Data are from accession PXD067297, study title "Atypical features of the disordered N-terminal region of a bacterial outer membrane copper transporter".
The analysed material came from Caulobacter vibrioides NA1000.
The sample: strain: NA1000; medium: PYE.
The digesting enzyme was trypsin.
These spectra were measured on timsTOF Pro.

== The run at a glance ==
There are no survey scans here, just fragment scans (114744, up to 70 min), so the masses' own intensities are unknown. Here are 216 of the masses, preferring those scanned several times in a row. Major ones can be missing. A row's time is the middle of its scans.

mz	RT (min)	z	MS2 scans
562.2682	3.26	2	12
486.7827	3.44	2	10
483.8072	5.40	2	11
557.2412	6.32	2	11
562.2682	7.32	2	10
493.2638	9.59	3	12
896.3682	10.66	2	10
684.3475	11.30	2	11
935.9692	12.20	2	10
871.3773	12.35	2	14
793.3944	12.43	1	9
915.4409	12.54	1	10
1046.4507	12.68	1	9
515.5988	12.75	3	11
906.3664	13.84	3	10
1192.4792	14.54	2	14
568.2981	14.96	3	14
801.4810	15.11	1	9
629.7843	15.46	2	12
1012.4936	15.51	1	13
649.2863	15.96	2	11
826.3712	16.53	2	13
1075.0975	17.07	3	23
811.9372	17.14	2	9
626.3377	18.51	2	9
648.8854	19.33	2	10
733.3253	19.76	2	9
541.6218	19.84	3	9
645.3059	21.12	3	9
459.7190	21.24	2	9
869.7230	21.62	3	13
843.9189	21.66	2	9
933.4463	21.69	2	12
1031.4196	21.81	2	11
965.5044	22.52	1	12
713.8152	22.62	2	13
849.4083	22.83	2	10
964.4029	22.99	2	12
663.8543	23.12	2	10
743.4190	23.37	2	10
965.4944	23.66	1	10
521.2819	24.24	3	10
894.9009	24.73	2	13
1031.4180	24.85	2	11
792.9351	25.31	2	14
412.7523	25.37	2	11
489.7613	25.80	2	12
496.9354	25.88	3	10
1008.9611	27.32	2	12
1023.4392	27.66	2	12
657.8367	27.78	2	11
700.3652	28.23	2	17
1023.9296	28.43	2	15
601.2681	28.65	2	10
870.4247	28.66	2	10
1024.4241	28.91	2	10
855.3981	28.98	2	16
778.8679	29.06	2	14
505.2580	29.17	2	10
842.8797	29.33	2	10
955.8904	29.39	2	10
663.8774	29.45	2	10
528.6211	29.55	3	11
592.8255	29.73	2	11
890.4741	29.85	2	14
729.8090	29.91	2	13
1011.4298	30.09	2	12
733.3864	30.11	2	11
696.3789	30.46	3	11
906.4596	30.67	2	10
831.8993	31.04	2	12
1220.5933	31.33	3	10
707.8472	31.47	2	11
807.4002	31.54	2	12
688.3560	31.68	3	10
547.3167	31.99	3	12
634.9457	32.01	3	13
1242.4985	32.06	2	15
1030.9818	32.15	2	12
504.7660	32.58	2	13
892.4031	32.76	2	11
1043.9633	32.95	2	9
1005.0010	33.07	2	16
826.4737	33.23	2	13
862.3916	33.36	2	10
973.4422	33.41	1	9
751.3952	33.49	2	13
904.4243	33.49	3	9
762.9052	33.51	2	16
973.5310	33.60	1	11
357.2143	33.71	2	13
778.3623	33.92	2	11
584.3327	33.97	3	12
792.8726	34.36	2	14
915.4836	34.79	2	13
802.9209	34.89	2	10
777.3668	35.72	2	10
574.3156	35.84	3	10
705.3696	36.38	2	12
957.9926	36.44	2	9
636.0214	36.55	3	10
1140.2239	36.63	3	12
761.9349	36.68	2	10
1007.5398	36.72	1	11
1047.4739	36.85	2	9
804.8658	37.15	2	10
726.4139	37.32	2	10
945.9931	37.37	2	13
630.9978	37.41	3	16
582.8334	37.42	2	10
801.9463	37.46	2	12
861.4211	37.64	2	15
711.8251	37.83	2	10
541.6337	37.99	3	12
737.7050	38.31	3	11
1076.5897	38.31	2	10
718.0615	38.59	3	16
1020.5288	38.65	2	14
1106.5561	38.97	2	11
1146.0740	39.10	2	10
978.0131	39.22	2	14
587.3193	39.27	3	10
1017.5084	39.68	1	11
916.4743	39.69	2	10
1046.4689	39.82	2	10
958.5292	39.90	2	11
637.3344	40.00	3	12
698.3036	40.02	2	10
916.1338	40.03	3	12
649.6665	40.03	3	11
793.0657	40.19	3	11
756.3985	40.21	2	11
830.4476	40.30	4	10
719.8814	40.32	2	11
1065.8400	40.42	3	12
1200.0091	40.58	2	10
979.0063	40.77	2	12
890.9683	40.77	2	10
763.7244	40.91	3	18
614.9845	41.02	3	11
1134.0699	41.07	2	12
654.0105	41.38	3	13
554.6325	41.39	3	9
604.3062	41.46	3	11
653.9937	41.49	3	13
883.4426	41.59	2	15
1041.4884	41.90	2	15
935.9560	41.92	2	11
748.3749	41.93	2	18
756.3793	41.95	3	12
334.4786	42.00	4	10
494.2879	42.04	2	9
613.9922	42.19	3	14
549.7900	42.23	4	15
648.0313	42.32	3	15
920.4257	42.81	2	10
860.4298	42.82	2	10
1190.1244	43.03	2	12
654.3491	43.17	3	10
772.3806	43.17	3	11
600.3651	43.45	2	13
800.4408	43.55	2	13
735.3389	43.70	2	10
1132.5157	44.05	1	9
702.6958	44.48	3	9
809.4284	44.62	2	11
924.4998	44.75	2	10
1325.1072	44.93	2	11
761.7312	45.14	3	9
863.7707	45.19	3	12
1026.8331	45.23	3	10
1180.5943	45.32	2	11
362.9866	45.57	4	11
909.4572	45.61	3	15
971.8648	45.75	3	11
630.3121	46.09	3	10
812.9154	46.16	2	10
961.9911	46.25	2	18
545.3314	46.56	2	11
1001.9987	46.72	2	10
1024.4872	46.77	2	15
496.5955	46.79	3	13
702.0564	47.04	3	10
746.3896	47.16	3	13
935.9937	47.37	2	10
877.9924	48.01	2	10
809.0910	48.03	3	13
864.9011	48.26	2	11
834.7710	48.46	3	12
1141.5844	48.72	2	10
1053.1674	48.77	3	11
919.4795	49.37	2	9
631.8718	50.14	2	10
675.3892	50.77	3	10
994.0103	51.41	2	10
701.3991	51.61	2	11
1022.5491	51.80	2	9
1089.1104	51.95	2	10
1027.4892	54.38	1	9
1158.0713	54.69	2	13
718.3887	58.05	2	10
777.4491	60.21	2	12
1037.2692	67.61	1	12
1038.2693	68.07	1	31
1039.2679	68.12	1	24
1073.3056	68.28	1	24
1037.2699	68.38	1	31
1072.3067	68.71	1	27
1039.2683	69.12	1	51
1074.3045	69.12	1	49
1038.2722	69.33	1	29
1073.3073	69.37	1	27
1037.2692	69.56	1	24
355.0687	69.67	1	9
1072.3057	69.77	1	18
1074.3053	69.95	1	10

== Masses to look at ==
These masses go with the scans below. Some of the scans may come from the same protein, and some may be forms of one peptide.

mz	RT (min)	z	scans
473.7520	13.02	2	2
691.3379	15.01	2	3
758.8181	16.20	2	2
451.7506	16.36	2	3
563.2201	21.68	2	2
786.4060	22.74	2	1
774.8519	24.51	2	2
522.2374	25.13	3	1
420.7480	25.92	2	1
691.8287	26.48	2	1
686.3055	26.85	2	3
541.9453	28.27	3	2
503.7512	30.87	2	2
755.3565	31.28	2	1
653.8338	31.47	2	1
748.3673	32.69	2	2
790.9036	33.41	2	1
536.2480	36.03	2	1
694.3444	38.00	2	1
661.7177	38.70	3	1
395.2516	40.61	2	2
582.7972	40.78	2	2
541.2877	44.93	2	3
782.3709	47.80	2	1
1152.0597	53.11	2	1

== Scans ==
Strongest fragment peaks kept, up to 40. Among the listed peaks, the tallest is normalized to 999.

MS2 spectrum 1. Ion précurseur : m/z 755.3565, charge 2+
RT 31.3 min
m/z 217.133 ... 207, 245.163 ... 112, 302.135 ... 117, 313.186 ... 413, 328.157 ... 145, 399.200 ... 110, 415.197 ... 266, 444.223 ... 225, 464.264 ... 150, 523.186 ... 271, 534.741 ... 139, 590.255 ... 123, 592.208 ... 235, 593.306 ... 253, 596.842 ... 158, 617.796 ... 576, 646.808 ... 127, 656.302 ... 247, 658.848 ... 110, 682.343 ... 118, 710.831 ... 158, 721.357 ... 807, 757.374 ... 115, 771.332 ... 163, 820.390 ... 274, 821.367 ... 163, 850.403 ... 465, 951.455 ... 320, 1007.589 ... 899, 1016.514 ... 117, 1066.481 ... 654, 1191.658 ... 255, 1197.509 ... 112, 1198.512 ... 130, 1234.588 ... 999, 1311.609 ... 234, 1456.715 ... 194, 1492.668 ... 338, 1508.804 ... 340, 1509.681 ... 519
Candidates, best first: {"AQLMDTEGAEFAAR": "99%"}
Source protein: Enoyl-CoA hydratase (CCNA_00401, A0A0H3C585)
Labelled peaks: 464.264 (y4) | 593.306 (y5 +E) | 721.357 (y7 +GA) | 850.403 (y8 +E) | 951.455 (y9 +T) | 1066.481 (y10 +D) | 1197.509 (y11 +M) | 313.186 (b3 +AQL) | 444.223 (b4 +M) | 590.255 (y11-H2O^2) | 646.808 (y12-H2O^2) | 710.831 (y13-H2O^2) | 771.332 (b7-H2O) | 1198.512 (y11 iso1)

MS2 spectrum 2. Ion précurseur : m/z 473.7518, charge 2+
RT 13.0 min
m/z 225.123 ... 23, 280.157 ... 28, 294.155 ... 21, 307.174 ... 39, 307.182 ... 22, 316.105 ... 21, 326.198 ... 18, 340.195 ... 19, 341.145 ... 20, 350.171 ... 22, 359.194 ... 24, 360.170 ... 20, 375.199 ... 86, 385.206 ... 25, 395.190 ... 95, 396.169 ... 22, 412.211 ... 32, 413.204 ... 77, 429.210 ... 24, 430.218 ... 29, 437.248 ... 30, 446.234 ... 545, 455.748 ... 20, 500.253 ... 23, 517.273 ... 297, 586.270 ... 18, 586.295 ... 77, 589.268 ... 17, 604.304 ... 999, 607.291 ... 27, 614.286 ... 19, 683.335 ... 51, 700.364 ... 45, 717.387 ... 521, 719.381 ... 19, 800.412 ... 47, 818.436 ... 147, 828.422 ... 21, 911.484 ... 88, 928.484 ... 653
Candidates, best first: {"QTLSAAEAR": "99%"}
Source protein: Phosphate transport system permease protein PstA (pstA, A0A0H3C480)
Labelled peaks: 375.199 (y3 +EAR) | 446.234 (y4 +A) | 517.273 (y5 +A) | 604.304 (y6 +S) | 717.387 (y7 +L) | 359.194 (y7^2) | 818.436 (y8 +T) | 429.210 (y4-NH3) | 586.295 (y6-H2O) | 700.364 (y7-NH3) | 413.204 (b4-NH3) | 683.335 (b7-H2O)

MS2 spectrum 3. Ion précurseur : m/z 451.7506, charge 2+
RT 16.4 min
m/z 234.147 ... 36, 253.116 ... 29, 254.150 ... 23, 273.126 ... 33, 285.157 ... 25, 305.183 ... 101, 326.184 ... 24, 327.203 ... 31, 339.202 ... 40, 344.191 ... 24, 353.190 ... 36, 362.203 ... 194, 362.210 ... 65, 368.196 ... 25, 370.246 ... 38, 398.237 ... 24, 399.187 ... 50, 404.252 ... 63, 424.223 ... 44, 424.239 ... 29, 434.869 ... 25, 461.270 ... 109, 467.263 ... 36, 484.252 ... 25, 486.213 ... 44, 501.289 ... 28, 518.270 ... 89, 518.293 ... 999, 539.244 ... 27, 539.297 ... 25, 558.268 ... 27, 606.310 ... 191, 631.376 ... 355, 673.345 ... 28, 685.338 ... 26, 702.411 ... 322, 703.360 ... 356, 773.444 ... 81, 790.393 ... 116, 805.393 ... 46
Candidates, best first: {"EAALGVGASK": "99%"}
Source protein: Phosphate transport system permease protein PstA (pstA, A0A0H3C480)
Labelled peaks: 234.147 (y2 +SK) | 305.183 (y3 +A) | 362.203 (y4 +G) | 461.270 (y5 +V) | 518.293 (y6 +G) | 631.376 (y7 +L) | 702.411 (y8 +A) | 773.444 (y9 +A) | 344.191 (y4-H2O) | 424.223 (b5-H2O) | 285.157 (int(GVGA)) | 327.203 (int(LGVG))

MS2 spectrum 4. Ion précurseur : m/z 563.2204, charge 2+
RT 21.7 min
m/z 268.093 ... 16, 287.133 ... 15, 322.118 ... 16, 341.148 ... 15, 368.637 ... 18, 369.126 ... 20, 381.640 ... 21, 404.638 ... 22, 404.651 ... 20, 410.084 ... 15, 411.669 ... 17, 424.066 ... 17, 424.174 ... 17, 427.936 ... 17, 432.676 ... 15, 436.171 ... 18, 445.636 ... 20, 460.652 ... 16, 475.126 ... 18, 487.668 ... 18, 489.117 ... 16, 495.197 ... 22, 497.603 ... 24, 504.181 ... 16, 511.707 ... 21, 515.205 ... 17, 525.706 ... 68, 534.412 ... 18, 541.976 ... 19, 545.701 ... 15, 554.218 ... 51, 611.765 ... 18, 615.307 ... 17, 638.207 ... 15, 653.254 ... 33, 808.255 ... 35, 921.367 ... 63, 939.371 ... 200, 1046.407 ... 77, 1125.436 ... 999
Candidates, best first: unassigned

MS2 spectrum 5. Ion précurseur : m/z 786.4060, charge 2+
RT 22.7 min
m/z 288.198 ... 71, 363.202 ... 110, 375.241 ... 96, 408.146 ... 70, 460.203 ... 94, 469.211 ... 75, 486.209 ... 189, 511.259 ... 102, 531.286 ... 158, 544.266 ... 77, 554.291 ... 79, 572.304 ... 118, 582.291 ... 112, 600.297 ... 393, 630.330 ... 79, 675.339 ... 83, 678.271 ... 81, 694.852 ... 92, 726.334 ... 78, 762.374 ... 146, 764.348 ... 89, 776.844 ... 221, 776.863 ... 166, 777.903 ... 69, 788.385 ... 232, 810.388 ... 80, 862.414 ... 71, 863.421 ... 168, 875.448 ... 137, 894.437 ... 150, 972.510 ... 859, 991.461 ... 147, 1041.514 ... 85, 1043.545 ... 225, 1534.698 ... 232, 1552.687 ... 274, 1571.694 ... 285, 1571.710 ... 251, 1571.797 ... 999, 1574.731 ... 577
Candidates, best first: {"IAAGSEAPLSGSPASTR": "90%"}
Source protein: Polyisoprenylphosphate hexose-1-phosphotransferase hfsE (hfsE, A0A0H3CAU6)
Labelled peaks: 363.202 (y3 +STR) | 531.286 (y5 +PA) | 675.339 (y7 +GS) | 762.374 (y8 +S) | 875.448 (y9 +L) | 972.510 (y10 +P) | 1043.545 (y11 +A) | 600.297 (b7) | 1041.514 (b12) | 582.291 (b7-H2O) | 572.304 (a7) | 1571.797 (prec)

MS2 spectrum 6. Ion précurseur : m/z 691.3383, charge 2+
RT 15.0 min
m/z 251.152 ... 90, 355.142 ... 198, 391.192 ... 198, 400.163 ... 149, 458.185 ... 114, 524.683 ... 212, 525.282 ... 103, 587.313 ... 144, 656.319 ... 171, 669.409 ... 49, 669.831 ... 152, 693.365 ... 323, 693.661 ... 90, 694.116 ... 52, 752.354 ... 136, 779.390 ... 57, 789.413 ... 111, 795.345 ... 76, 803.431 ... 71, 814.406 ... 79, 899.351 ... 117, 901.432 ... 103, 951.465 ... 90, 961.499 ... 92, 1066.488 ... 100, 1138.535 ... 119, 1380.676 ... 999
Candidates, best first: none found

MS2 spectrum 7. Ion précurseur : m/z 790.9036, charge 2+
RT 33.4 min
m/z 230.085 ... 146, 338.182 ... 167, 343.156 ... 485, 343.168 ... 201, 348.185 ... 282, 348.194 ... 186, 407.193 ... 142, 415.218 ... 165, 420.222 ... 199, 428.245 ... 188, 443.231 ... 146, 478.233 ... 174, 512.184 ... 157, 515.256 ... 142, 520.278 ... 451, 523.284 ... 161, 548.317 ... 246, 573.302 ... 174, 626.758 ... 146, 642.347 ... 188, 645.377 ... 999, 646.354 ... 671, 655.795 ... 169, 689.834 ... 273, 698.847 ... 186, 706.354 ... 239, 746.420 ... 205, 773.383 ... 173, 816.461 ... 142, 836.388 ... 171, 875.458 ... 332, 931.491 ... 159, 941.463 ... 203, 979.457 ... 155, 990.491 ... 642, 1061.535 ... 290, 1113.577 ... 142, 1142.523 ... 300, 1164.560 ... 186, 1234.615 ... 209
Candidates, best first: {"AIYATADETPPLYR": "99%"}
Source protein: Lumazine-bd-2 family protein (CCNA_03069, A0A0H3CBB5)
Labelled peaks: 338.182 (y2 +YR) | 548.317 (y4 +PL) | 645.377 (y5 +P) | 746.420 (y6 +T) | 875.458 (y7 +E) | 990.491 (y8 +D) | 1061.535 (y9 +A) | 698.847 (y12^2 +YAT) | 348.194 (b3 +AIY) | 520.278 (b5 +AT) | 706.354 (b7 +AD) | 689.834 (y12-H2O^2) | 573.302 (b6-H2O) | 407.193 (int(YATA))

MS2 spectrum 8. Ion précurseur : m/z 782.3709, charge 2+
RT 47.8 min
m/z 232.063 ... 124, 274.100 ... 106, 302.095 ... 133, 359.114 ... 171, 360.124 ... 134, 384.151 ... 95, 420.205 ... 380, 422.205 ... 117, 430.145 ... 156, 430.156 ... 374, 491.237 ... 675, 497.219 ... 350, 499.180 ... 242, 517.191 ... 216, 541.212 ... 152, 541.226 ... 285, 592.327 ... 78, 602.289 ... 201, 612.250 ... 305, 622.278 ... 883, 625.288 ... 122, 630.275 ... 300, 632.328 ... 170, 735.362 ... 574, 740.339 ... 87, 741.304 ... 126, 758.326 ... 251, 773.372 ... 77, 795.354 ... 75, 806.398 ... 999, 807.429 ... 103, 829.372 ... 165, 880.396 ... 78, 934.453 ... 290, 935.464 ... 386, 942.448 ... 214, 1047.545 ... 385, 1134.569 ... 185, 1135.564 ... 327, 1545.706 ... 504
Candidates, best first: {"DDAGASLQAIMAGMGR": "90%"}
Source protein: Gamma-glutamyl phosphate reductase (proA, A0A0H3CF85)
Labelled peaks: 420.205 (y4) | 491.237 (y5 +A) | 622.278 (y6 +M) | 735.362 (y7 +I) | 806.398 (y8 +A) | 934.453 (y9 +Q) | 1047.545 (y10 +L) | 1134.569 (y11 +S) | 302.095 (b3 +DDA) | 359.114 (b4 +G) | 430.156 (b5 +A) | 517.191 (b6 +S) | 630.275 (b7 +L) | 758.326 (b8 +Q) | 829.372 (b9 +A) | 942.448 (b10 +I) | 499.180 (b6-H2O) | 741.304 (b8-NH3) | 274.100 (a3) | 773.372 (prec-H2O^2)

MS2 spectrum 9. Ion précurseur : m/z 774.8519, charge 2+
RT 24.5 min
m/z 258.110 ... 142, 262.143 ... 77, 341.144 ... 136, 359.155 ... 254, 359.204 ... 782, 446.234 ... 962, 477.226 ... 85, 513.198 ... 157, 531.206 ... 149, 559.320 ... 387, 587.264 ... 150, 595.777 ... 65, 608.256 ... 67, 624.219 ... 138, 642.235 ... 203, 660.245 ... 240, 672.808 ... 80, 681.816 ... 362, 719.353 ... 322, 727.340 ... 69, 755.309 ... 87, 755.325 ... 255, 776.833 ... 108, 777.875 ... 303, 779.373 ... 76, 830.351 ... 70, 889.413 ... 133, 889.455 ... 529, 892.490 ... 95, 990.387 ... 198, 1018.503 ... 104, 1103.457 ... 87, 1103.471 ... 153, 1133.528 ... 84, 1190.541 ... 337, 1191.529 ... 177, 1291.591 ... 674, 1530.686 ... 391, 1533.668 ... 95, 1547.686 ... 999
Candidates, best first: {"GEATGDEIGC[Carbamidomethyl]ISPSR": "99%"}
Source protein: Glutathione S-transferase (CCNA_02569, A0A0H3CA44)
Labelled peaks: 359.204 (y3 +PSR) | 446.234 (y4 +S) | 559.320 (y5 +I) | 719.353 (y6 +C[Carbamidomethyl]) | 889.455 (y8 +IG) | 1018.503 (y9 +E) | 1133.528 (y10 +D) | 1190.541 (y11 +G) | 595.777 (y11^2) | 1291.591 (y12 +T) | 681.816 (y13^2 +A) | 258.110 (b3 +GEA) | 359.155 (b4 +T) | 531.206 (b6 +GD) | 660.245 (b7 +E) | 830.351 (b9 +IG) | 990.387 (b10 +C[Carbamidomethyl]) | 1103.471 (b11 +I) | 587.264 (y11-NH3^2) | 672.808 (y13-H2O^2) | 341.144 (b4-H2O) | 513.198 (b6-H2O) | 642.235 (b7-H2O) | 755.325 (b8-H2O)

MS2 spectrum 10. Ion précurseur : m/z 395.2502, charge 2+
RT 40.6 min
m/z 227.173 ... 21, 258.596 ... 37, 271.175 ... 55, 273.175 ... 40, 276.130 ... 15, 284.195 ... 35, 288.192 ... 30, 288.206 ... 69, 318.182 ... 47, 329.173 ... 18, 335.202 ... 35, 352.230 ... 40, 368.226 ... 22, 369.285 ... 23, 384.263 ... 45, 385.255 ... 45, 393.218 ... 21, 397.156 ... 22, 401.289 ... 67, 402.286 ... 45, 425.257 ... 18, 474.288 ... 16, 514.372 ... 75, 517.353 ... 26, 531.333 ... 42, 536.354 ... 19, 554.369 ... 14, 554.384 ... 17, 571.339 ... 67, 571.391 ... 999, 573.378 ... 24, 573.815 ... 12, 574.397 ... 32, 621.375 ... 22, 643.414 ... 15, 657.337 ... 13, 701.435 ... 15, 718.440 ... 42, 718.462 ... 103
Candidates, best first: {"AFGILLR": "99%"}
Source protein: Heme exporter protein B (ccmB, A0A0H3CG05)
Labelled peaks: 288.206 (y2 +LR) | 401.289 (y3 +L) | 514.372 (y4 +I) | 571.391 (y5 +G) | 718.462 (y6 +F) | 276.130 (b3 +AFG) | 271.175 (y2-NH3) | 384.263 (y3-NH3) | 554.369 (y5-NH3) | 701.435 (y6-NH3) | 284.195 (int(GIL)) | 318.182 (int(FGI))

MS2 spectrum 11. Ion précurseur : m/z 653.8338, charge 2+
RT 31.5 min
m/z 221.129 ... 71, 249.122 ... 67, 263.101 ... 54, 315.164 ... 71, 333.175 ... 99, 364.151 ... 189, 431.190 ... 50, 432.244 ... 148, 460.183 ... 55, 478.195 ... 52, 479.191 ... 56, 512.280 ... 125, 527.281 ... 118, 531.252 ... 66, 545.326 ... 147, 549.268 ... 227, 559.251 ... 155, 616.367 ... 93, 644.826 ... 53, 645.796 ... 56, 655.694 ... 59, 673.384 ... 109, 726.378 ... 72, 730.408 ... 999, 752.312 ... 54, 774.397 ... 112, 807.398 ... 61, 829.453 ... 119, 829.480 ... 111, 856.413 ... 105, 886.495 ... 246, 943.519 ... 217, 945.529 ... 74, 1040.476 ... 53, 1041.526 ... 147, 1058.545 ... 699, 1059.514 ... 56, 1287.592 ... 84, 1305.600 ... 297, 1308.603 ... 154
Candidates, best first: {"SDFAGVQDVLQK": "90%"}
Source protein: a variant or close relative of Lumazine-bd-2 family protein (CCNA_03069, A0A0H3CBB5)
Labelled peaks: 730.408 (y6) | 829.480 (y7 +V) | 886.495 (y8 +G) | 478.195 (b5) | 460.183 (b5-H2O) | 559.251 (b6-H2O) | 644.826 (prec-H2O^2)

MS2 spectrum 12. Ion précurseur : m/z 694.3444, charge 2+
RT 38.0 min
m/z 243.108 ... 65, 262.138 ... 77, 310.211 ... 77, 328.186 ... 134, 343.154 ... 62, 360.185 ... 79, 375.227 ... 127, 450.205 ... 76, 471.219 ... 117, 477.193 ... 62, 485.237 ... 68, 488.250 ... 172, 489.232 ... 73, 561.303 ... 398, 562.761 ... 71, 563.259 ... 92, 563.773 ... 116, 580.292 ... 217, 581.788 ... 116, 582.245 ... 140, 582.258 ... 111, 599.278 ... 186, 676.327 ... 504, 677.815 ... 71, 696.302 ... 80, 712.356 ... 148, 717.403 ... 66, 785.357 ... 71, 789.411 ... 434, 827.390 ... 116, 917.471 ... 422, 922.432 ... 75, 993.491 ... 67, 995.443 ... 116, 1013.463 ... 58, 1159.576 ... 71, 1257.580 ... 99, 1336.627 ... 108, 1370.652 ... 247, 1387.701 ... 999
Candidates, best first: {"LDNQQLDWLDK": "99%"}
Source protein: Phosphate transport system permease protein PstA (pstA, A0A0H3C480)
Labelled peaks: 262.138 (y2 +DK) | 375.227 (y3 +L) | 561.303 (y4 +W) | 676.327 (y5 +D) | 789.411 (y6 +L) | 917.471 (y7 +Q) | 1159.576 (y9 +NQ) | 580.292 (y9^2) | 471.219 (b4) | 599.278 (b5 +Q) | 712.356 (b6 +L) | 827.390 (b7 +D) | 1013.463 (b8 +W) | 1257.580 (y10-NH3) | 582.258 (b5-NH3) | 995.443 (b8-H2O) | 243.108 (int(NQ)) | 485.237 (int(QQLD))

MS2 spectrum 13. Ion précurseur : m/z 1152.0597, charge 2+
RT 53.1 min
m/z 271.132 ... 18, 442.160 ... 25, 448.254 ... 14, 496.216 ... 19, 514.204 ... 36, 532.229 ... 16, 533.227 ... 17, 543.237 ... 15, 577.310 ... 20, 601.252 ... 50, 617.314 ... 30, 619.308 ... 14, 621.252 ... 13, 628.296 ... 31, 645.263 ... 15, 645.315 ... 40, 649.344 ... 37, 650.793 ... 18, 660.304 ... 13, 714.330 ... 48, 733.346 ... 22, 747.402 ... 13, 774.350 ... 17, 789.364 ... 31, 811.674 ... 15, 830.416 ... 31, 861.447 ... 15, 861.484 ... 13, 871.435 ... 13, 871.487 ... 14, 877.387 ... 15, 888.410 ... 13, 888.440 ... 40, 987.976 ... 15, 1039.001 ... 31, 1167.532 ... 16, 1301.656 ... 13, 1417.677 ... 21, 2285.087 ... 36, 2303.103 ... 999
Candidates, best first: {"IDTSDLSGVNYDYIVAEAVMK": "90%"}
Source protein: Phosphate transport system permease protein PstA (pstA, A0A0H3C480)
Labelled peaks: 448.254 (y4) | 577.310 (y5 +E) | 747.402 (y7 +VA) | 1301.656 (y11) | 532.229 (b5) | 645.315 (b6 +L) | 789.364 (b8 +SG) | 888.440 (b9 +V) | 714.330 (b7-H2O)

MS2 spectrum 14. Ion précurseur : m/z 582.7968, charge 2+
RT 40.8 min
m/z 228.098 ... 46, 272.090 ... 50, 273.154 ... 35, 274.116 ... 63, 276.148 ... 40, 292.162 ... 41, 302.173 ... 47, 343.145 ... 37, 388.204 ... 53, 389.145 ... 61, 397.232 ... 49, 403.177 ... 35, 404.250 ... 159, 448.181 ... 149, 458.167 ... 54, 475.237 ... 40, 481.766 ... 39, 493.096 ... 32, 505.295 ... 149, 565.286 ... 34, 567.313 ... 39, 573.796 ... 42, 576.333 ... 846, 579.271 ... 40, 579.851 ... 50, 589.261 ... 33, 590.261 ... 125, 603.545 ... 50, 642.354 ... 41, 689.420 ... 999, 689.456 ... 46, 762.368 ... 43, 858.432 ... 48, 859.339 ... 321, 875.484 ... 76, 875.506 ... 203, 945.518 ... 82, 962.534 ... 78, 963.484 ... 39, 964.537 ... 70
Candidates, best first: {"SDSWLATLSGK": "99%"}
Source protein: Type II secretion system protein N (CCNA_00182, A0A0H3C3Z1)
Labelled peaks: 404.250 (y4) | 505.295 (y5 +T) | 576.333 (y6 +A) | 689.420 (y7 +L) | 875.506 (y8 +W) | 962.534 (y9 +S) | 481.766 (y9^2) | 589.261 (b5) | 273.154 (y3-H2O) | 945.518 (y9-NH3) | 272.090 (b3-H2O) | 458.167 (b4-H2O) | 573.796 (prec-H2O^2) | 302.173 (int(TLS)) | 389.145 (int(DSW))

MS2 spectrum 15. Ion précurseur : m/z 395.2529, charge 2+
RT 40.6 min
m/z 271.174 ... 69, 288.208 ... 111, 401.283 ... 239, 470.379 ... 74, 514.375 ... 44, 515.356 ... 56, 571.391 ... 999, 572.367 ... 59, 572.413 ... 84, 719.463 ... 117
The same precursor as scan 10 and at about the same time. The peaks in common include scan 10's y2, y3, y4 and y5.
Candidates, best first: {"AFGILLR": "99%"}
Source protein: Heme exporter protein B (ccmB, A0A0H3CG05)
Labelled peaks: 288.208 (y2 +LR) | 401.283 (y3 +L) | 514.375 (y4 +I) | 571.391 (y5 +G) | 271.174 (y2-NH3)

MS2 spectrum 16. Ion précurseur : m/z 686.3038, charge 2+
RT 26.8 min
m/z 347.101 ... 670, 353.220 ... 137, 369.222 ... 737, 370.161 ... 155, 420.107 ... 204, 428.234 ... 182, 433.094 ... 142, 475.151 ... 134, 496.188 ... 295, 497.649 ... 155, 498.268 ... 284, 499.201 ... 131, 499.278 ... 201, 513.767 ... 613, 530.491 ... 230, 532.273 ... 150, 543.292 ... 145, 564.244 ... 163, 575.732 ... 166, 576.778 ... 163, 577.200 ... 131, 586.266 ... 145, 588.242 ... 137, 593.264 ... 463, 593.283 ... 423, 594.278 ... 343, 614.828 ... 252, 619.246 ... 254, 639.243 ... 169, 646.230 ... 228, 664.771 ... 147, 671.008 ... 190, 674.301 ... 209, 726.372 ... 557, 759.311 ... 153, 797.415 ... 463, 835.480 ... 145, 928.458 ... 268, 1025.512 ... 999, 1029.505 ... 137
Candidates, best first: {"GEC[Carbamidomethyl]PMALDEPPR": "99%"}
Source protein: Glutathione S-transferase (CCNA_02569, A0A0H3CA44)
Labelled peaks: 369.222 (y3 +PPR) | 498.268 (y4 +E) | 726.372 (y6 +LD) | 797.415 (y7 +A) | 928.458 (y8 +M) | 1025.512 (y9 +P) | 593.264 (y10^2 +C[Carbamidomethyl]) | 347.101 (b3 +GEC[Carbamidomethyl]) | 646.230 (b6 +PMA) | 759.311 (b7 +L)

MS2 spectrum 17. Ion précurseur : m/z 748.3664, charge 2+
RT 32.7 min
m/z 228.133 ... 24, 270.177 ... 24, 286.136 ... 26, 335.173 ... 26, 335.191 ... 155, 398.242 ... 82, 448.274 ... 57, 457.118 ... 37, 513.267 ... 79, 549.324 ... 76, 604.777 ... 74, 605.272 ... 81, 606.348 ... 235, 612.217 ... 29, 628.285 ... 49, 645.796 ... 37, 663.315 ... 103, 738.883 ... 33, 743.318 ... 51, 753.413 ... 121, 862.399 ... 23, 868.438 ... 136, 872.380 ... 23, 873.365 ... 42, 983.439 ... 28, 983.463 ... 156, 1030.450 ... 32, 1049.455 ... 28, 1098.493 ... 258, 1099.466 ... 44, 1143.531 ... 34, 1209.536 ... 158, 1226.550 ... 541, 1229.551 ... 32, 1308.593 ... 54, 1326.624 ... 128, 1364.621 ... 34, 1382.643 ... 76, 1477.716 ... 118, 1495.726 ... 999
Candidates, best first: {"LGVQDDDFGTISTK": "99%"}
Source protein: Phosphate transport system permease protein PstA (pstA, A0A0H3C480)
Labelled peaks: 335.191 (y3 +STK) | 448.274 (y4 +I) | 549.324 (y5 +T) | 606.348 (y6 +G) | 753.413 (y7 +F) | 868.438 (y8 +D) | 983.463 (y9 +D) | 1098.493 (y10 +D) | 1226.550 (y11 +Q) | 663.315 (y12^2 +V) | 1382.643 (y13 +G) | 270.177 (b3 +LGV) | 398.242 (b4 +Q) | 513.267 (b5 +D) | 628.285 (b6 +D) | 743.318 (b7 +D) | 1209.536 (y11-NH3) | 604.777 (y11-H2O^2) | 605.272 (y11-NH3^2) | 1308.593 (y12-NH3) | 1364.621 (y13-H2O) | 872.380 (b8-H2O) | 873.365 (b8-NH3) | 1030.450 (b10-H2O) | 1143.531 (b11-H2O) | 1495.726 (prec) | 228.133 (int(VQ))

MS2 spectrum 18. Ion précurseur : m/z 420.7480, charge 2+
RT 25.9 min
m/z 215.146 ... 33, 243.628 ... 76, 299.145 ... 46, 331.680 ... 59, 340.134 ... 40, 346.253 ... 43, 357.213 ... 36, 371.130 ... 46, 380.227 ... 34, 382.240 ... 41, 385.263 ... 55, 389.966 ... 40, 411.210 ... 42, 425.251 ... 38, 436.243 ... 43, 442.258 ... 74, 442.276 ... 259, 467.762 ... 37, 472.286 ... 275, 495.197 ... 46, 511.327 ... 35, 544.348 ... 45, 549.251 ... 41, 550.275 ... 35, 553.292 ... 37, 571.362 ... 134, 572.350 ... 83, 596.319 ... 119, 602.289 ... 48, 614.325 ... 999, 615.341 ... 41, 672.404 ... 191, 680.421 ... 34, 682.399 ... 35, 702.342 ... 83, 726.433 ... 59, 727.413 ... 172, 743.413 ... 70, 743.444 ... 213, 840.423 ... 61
Candidates, best first: {"LIGDGPLR": "99%"}
Source protein: Type II secretion system protein N (CCNA_00182, A0A0H3C3Z1)
Labelled peaks: 385.263 (y3 +PLR) | 442.276 (y4 +G) | 614.325 (y6 +GD) | 727.413 (y7 +I) | 553.292 (b6) | 425.251 (y4-NH3) | 596.319 (y6-H2O)

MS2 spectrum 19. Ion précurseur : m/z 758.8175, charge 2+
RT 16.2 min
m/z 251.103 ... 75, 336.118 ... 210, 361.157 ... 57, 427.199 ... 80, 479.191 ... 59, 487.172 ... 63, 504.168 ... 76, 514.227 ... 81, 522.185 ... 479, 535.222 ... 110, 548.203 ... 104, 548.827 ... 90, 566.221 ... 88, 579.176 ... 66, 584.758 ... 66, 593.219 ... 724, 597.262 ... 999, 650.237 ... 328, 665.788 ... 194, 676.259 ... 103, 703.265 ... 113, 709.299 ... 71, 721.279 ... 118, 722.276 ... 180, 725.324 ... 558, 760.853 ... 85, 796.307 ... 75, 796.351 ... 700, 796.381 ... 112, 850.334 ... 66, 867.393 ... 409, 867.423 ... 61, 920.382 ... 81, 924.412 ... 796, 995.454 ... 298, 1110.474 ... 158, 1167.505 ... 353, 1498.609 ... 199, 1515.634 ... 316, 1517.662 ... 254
Candidates, best first: {"ADYGDAGAAQGYSDR": "99%"}
Source protein: Glutathione S-transferase (CCNA_02569, A0A0H3CA44)
Labelled peaks: 597.262 (y5) | 725.324 (y6 +Q) | 796.351 (y7 +A) | 867.393 (y8 +A) | 924.412 (y9 +G) | 995.454 (y10 +A) | 1110.474 (y11 +D) | 1167.505 (y12 +G) | 665.788 (y13^2 +Y) | 522.185 (b5) | 593.219 (b6 +A) | 650.237 (b7 +G) | 721.279 (b8 +A) | 920.382 (b10 +AQ) | 504.168 (b5-H2O) | 703.265 (b8-H2O) | 251.103 (int(YS)) | 336.118 (int(DYG))

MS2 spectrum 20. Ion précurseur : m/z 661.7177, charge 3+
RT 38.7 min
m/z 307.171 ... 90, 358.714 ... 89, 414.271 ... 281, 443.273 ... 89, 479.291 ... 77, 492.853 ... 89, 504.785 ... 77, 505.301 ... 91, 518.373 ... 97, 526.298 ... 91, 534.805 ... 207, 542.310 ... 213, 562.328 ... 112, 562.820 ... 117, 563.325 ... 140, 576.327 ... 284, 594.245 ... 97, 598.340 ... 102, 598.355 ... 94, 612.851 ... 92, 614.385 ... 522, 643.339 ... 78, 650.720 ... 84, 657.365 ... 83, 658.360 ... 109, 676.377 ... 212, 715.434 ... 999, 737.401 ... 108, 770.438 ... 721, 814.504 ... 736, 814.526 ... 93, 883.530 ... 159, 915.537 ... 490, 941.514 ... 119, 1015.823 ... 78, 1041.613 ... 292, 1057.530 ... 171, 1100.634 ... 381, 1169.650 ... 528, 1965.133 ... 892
Candidates, best first: {"LKADQTLIGQTVTVTGPLK": "90%"}
Source protein: Phosphate transport system permease protein PstA (pstA, A0A0H3C480)
Labelled peaks: 414.271 (y4) | 614.385 (y6 +VT) | 715.434 (y7 +T) | 814.504 (y8 +V) | 915.537 (y9 +T) | 1100.634 (y11 +GQ) | 657.365 (b6) | 770.438 (b7 +L) | 883.530 (b8 +I) | 534.805 (b10^2 +GQ) | 1169.650 (b11 +T) | 542.310 (y11-NH3^2) | 598.355 (y12-H2O^2) | 526.298 (b10-NH3^2) | 576.327 (b11-H2O^2) | 676.377 (b13-H2O^2)

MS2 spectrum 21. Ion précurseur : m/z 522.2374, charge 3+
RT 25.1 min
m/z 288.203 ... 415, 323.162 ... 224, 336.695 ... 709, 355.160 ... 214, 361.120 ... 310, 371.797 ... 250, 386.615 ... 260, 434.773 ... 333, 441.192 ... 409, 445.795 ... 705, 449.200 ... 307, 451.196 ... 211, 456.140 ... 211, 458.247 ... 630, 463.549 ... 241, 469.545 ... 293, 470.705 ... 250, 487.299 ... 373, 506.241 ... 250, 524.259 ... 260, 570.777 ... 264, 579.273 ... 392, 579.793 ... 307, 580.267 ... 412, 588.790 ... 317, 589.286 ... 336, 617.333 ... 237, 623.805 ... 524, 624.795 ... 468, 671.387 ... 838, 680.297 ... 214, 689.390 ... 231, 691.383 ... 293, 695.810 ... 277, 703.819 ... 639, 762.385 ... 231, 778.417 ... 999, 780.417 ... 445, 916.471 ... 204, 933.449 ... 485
Candidates, best first: {"SAC[Carbamidomethyl]AEMHSGFQALR": "99%"}
Source protein: Glutathione S-transferase (CCNA_02569, A0A0H3CA44)
Labelled peaks: 288.203 (y2 +LR) | 487.299 (y4 +QA) | 691.383 (y6 +GF) | 778.417 (y7 +S) | 458.247 (y8^2 +H) | 623.805 (y11^2 +AEM) | 703.819 (y12^2 +C[Carbamidomethyl]) | 695.810 (b13^2) | 617.333 (y5-NH3) | 579.273 (y10-H2O^2) | 361.120 (int(C[Carbamidomethyl]AE))

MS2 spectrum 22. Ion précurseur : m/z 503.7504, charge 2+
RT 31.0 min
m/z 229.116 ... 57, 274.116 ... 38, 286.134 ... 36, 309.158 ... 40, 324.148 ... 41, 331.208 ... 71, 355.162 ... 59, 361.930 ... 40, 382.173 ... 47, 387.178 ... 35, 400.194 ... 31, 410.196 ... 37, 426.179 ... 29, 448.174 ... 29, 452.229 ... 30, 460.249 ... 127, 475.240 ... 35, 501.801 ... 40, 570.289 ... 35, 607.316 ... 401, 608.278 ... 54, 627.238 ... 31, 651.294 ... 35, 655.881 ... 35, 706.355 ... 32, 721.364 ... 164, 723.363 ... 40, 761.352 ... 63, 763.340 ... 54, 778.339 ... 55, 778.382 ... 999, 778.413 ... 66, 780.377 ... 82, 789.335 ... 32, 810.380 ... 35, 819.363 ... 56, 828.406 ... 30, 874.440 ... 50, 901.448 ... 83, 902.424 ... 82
Candidates, best first: {"DLGNFEVGR": "99%"}
Source protein: Pirin-like protein CC_3178 (CC_3178, P58114)
Labelled peaks: 331.208 (y3 +VGR) | 460.249 (y4 +E) | 607.316 (y5 +F) | 721.364 (y6 +N) | 778.382 (y7 +G) | 229.116 (b2 +DL) | 286.134 (b3 +G) | 761.352 (y7-NH3) | 874.440 (y8-NH3) | 382.173 (b4-H2O)

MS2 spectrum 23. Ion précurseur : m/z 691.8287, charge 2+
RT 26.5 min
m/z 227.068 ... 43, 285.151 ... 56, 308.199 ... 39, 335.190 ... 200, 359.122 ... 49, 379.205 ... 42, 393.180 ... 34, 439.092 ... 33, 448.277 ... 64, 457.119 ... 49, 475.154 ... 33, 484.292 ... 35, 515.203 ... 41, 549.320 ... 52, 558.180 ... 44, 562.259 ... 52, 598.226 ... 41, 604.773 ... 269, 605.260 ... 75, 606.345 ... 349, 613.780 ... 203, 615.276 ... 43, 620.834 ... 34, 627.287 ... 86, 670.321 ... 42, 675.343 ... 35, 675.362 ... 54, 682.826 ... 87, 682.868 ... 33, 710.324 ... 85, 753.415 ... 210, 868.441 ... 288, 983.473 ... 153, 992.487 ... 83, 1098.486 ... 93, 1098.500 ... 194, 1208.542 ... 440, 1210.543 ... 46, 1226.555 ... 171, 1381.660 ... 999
Compared with scan 17, the neutral mass is about 113.08 Da lighter. The peaks in common include that scan's y4, y5, y6, y7, y8, y9, y10 and y11. Moved by the same mass: scan 17's b6 to 515.203 (b5 here).
Candidates, best first: {"GVQDDDFGTISTK": "99%"}
Source protein: Phosphate transport system permease protein PstA (pstA, A0A0H3C480)
Labelled peaks: 335.190 (y3 +STK) | 448.277 (y4 +I) | 549.320 (y5 +T) | 606.345 (y6 +G) | 753.415 (y7 +F) | 868.441 (y8 +D) | 983.473 (y9 +D) | 1098.500 (y10 +D) | 1226.555 (y11 +Q) | 613.780 (y11^2) | 285.151 (b3 +GVQ) | 515.203 (b5 +DD) | 1208.542 (y11-H2O) | 604.773 (y11-H2O^2) | 605.260 (y11-NH3^2) | 682.826 (prec-H2O^2) | 359.122 (int(QDD))

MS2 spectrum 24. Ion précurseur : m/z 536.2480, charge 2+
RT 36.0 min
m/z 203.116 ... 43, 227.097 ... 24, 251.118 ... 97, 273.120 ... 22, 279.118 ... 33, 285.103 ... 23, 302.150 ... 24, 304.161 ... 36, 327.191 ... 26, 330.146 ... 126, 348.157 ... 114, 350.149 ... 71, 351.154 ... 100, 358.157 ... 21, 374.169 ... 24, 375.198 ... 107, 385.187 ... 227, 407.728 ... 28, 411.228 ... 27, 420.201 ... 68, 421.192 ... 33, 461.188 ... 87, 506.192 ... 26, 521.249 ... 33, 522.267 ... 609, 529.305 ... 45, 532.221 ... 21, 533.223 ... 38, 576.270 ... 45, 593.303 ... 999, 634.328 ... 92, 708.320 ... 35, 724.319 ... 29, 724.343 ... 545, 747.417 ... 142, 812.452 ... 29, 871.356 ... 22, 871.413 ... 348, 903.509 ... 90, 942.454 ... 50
Candidates, best first: {"EAFMAFAER": "99%"}
Source protein: Enoyl-CoA hydratase (CCNA_00401, A0A0H3C585)
Labelled peaks: 304.161 (y2 +ER) | 375.198 (y3 +A) | 522.267 (y4 +F) | 593.303 (y5 +A) | 724.343 (y6 +M) | 871.413 (y7 +F) | 942.454 (y8 +A) | 348.157 (b3 +EAF) | 330.146 (b3-H2O) | 461.188 (b4-H2O) | 532.221 (b5-H2O) | 279.118 (int(FM)) | 421.192 (int(AFMA))

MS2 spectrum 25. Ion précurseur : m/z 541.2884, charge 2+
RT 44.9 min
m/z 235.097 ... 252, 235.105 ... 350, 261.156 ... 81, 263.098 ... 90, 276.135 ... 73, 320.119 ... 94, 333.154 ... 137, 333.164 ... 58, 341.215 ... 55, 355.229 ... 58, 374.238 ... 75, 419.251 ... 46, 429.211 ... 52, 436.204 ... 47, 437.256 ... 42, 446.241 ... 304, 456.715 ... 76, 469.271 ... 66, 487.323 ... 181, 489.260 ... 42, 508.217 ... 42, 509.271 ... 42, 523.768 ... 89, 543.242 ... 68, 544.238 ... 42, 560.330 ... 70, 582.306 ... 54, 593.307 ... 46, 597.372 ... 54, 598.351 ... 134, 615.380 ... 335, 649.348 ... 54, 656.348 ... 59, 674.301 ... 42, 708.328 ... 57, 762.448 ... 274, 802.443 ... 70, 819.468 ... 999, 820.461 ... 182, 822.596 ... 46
Candidates, best first: {"DFGFQLLNK": "65%", "DFGFQILNK": "30%"}
I/L variants: identical fragment masses.
Source protein: Phosphate transport system permease protein PstA (pstA, A0A0H3C480)
Labelled peaks, assuming the first: 261.156 (y2 +NK) | 374.238 (y3 +L) | 487.323 (y4 +L) | 615.380 (y5 +Q) | 762.448 (y6 +F) | 819.468 (y7 +G) | 263.098 (b2 +DF) | 320.119 (b3 +G) | 708.328 (b6 +FQL) | 598.351 (y5-NH3) | 802.443 (y7-NH3) | 235.105 (a2) | 276.135 (int(FQ)) | 333.154 (int(GFQ)) | 341.215 (int(LLN)) | 446.241 (int(GFQL)) | 469.271 (int(QLLN))

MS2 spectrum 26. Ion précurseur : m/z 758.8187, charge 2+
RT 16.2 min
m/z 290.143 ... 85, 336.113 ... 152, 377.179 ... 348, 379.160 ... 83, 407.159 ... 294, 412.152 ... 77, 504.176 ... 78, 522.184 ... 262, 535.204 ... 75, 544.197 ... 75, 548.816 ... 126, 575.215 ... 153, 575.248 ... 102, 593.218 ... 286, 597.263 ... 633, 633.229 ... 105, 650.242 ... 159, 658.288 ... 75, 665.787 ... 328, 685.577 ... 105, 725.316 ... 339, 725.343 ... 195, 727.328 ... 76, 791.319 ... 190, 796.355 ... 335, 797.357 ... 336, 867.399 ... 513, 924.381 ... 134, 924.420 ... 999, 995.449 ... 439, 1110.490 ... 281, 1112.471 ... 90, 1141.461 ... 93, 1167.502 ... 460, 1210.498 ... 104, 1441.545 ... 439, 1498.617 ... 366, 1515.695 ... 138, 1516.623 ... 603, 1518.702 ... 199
The same precursor as scan 19 and at about the same time. Recurring here: scan 19's y6, y7, y8, y9, y10, y11, y12 and y13^2.
Candidates, best first: {"ADYGDAGAAQGYSDR": "99%"}
Source protein: Glutathione S-transferase (CCNA_02569, A0A0H3CA44)
Labelled peaks: 290.143 (y2 +DR) | 377.179 (y3 +S) | 597.263 (y5 +GY) | 725.316 (y6 +Q) | 796.355 (y7 +A) | 867.399 (y8 +A) | 924.420 (y9 +G) | 995.449 (y10 +A) | 1110.490 (y11 +D) | 1167.502 (y12 +G) | 665.787 (y13^2 +Y) | 407.159 (b4) | 522.184 (b5 +D) | 593.218 (b6 +A) | 650.242 (b7 +G) | 575.248 (y12-H2O^2) | 504.176 (b5-H2O) | 575.215 (b6-H2O) | 379.160 (a4) | 1516.623 (prec) | 797.357 (y7 iso1)

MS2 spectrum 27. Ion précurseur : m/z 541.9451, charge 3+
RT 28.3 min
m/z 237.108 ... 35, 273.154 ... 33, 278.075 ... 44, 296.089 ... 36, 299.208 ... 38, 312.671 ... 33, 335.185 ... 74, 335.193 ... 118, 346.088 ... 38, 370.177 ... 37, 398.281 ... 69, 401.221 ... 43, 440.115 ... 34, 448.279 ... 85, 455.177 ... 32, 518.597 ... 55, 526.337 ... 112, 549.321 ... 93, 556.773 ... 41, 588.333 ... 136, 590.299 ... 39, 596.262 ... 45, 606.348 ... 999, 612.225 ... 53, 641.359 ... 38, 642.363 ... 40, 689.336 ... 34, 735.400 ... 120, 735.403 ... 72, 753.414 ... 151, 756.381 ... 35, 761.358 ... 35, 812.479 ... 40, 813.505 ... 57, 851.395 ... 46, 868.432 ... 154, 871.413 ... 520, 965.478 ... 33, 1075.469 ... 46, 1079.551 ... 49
Against scan 17, this peptide measures about 128.10 Da heavier. Shared peaks include that scan's y3, y4, y5, y6, y7 and y8. Moved by the same mass: scan 17's b3 to 398.281 (b4 here), b4 to 526.337 (b5 here), b5 to 641.359 (b6 here), b6 to 756.381 (b7 here), b7 to 871.413 (b8 here).
Candidates, best first: {"KLGVQDDDFGTISTK": "99%"}
Source protein: Phosphate transport system permease protein PstA (pstA, A0A0H3C480)
Labelled peaks: 335.193 (y3 +STK) | 448.279 (y4 +I) | 549.321 (y5 +T) | 606.348 (y6 +G) | 753.414 (y7 +F) | 868.432 (y8 +D) | 299.208 (b3 +KLG) | 398.281 (b4 +V) | 526.337 (b5 +Q) | 641.359 (b6 +D) | 756.381 (b7 +D) | 871.413 (b8 +D) | 588.333 (y6-H2O) | 735.403 (y7-H2O) | 312.671 (b6-NH3^2) | 346.088 (int(DDD))

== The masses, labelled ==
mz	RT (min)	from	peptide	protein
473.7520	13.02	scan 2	QTLSAAEAR	pstA
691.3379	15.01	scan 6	unlabelled	-
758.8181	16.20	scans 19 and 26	ADYGDAGAAQGYSDR	Glutathione S-transferase (A0A0H3CA44)
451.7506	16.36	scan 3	EAALGVGASK	pstA
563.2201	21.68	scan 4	unlabelled	-
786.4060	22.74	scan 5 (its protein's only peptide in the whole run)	IAAGSEAPLSGSPASTR	hfsE (rests on one peptide)
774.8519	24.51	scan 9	GEATGDEIGC[Carbamidomethyl]ISPSR	Glutathione S-transferase (A0A0H3CA44)
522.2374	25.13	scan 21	SAC[Carbamidomethyl]AEMHSGFQALR	Glutathione S-transferase (A0A0H3CA44)
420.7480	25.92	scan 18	LIGDGPLR	Type II secretion system protein N (A0A0H3C3Z1)
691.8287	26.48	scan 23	GVQDDDFGTISTK	pstA
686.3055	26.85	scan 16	GEC[Carbamidomethyl]PMALDEPPR	Glutathione S-transferase (A0A0H3CA44)
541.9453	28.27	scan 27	KLGVQDDDFGTISTK	pstA
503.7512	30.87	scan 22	DLGNFEVGR	CC_3178
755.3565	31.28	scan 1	AQLMDTEGAEFAAR	Enoyl-CoA hydratase (A0A0H3C585)
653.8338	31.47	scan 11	SDFAGVQDVLQK	a variant or close relative of Lumazine-bd-2 family protein (A0A0H3CBB5)
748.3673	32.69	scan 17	LGVQDDDFGTISTK	pstA
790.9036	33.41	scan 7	AIYATADETPPLYR	Lumazine-bd-2 family protein (A0A0H3CBB5)
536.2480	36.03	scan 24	EAFMAFAER	Enoyl-CoA hydratase (A0A0H3C585)
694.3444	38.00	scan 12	LDNQQLDWLDK	pstA
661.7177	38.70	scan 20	LKADQTLIGQTVTVTGPLK	pstA
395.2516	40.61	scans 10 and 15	AFGILLR	ccmB
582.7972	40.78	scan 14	SDSWLATLSGK	Type II secretion system protein N (A0A0H3C3Z1)
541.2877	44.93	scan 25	DFGFQLLNK (I or L uncertain)	pstA
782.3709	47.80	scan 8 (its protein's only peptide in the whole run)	DDAGASLQAIMAGMGR	proA (rests on one peptide)
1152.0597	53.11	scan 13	IDTSDLSGVNYDYIVAEAVMK	pstA

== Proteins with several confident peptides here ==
- Scans 1 and 24: 2 peptides of Enoyl-CoA hydratase (CCNA_00401, A0A0H3C585). These scans cover residues 218-231 and 239-247 of its 256 residues.
- Scans 2, 3, 12, 13, 17, 20, 23, 25 and 27: 9 peptides of Phosphate transport system permease protein PstA (pstA, A0A0H3C480). These scans cover residues 13-21, 78-113, 121-148, 170-180 and 317-326 of its 431 residues.
- Scans 7 and 11: 2 peptides of Lumazine-bd-2 family protein (CCNA_03069, A0A0H3CBB5) or of its close relatives.
- Scans 9, 16, 19, 21 and 26: 4 peptides of Glutathione S-transferase (CCNA_02569, A0A0H3CA44). These scans cover residues 38-52, 96-121 and 178-192 of its 209 residues.
- Scans 14 and 18: 2 peptides of Type II secretion system protein N (CCNA_00182, A0A0H3C3Z1). These scans cover residues 151-158 and 170-180 of its 238 residues.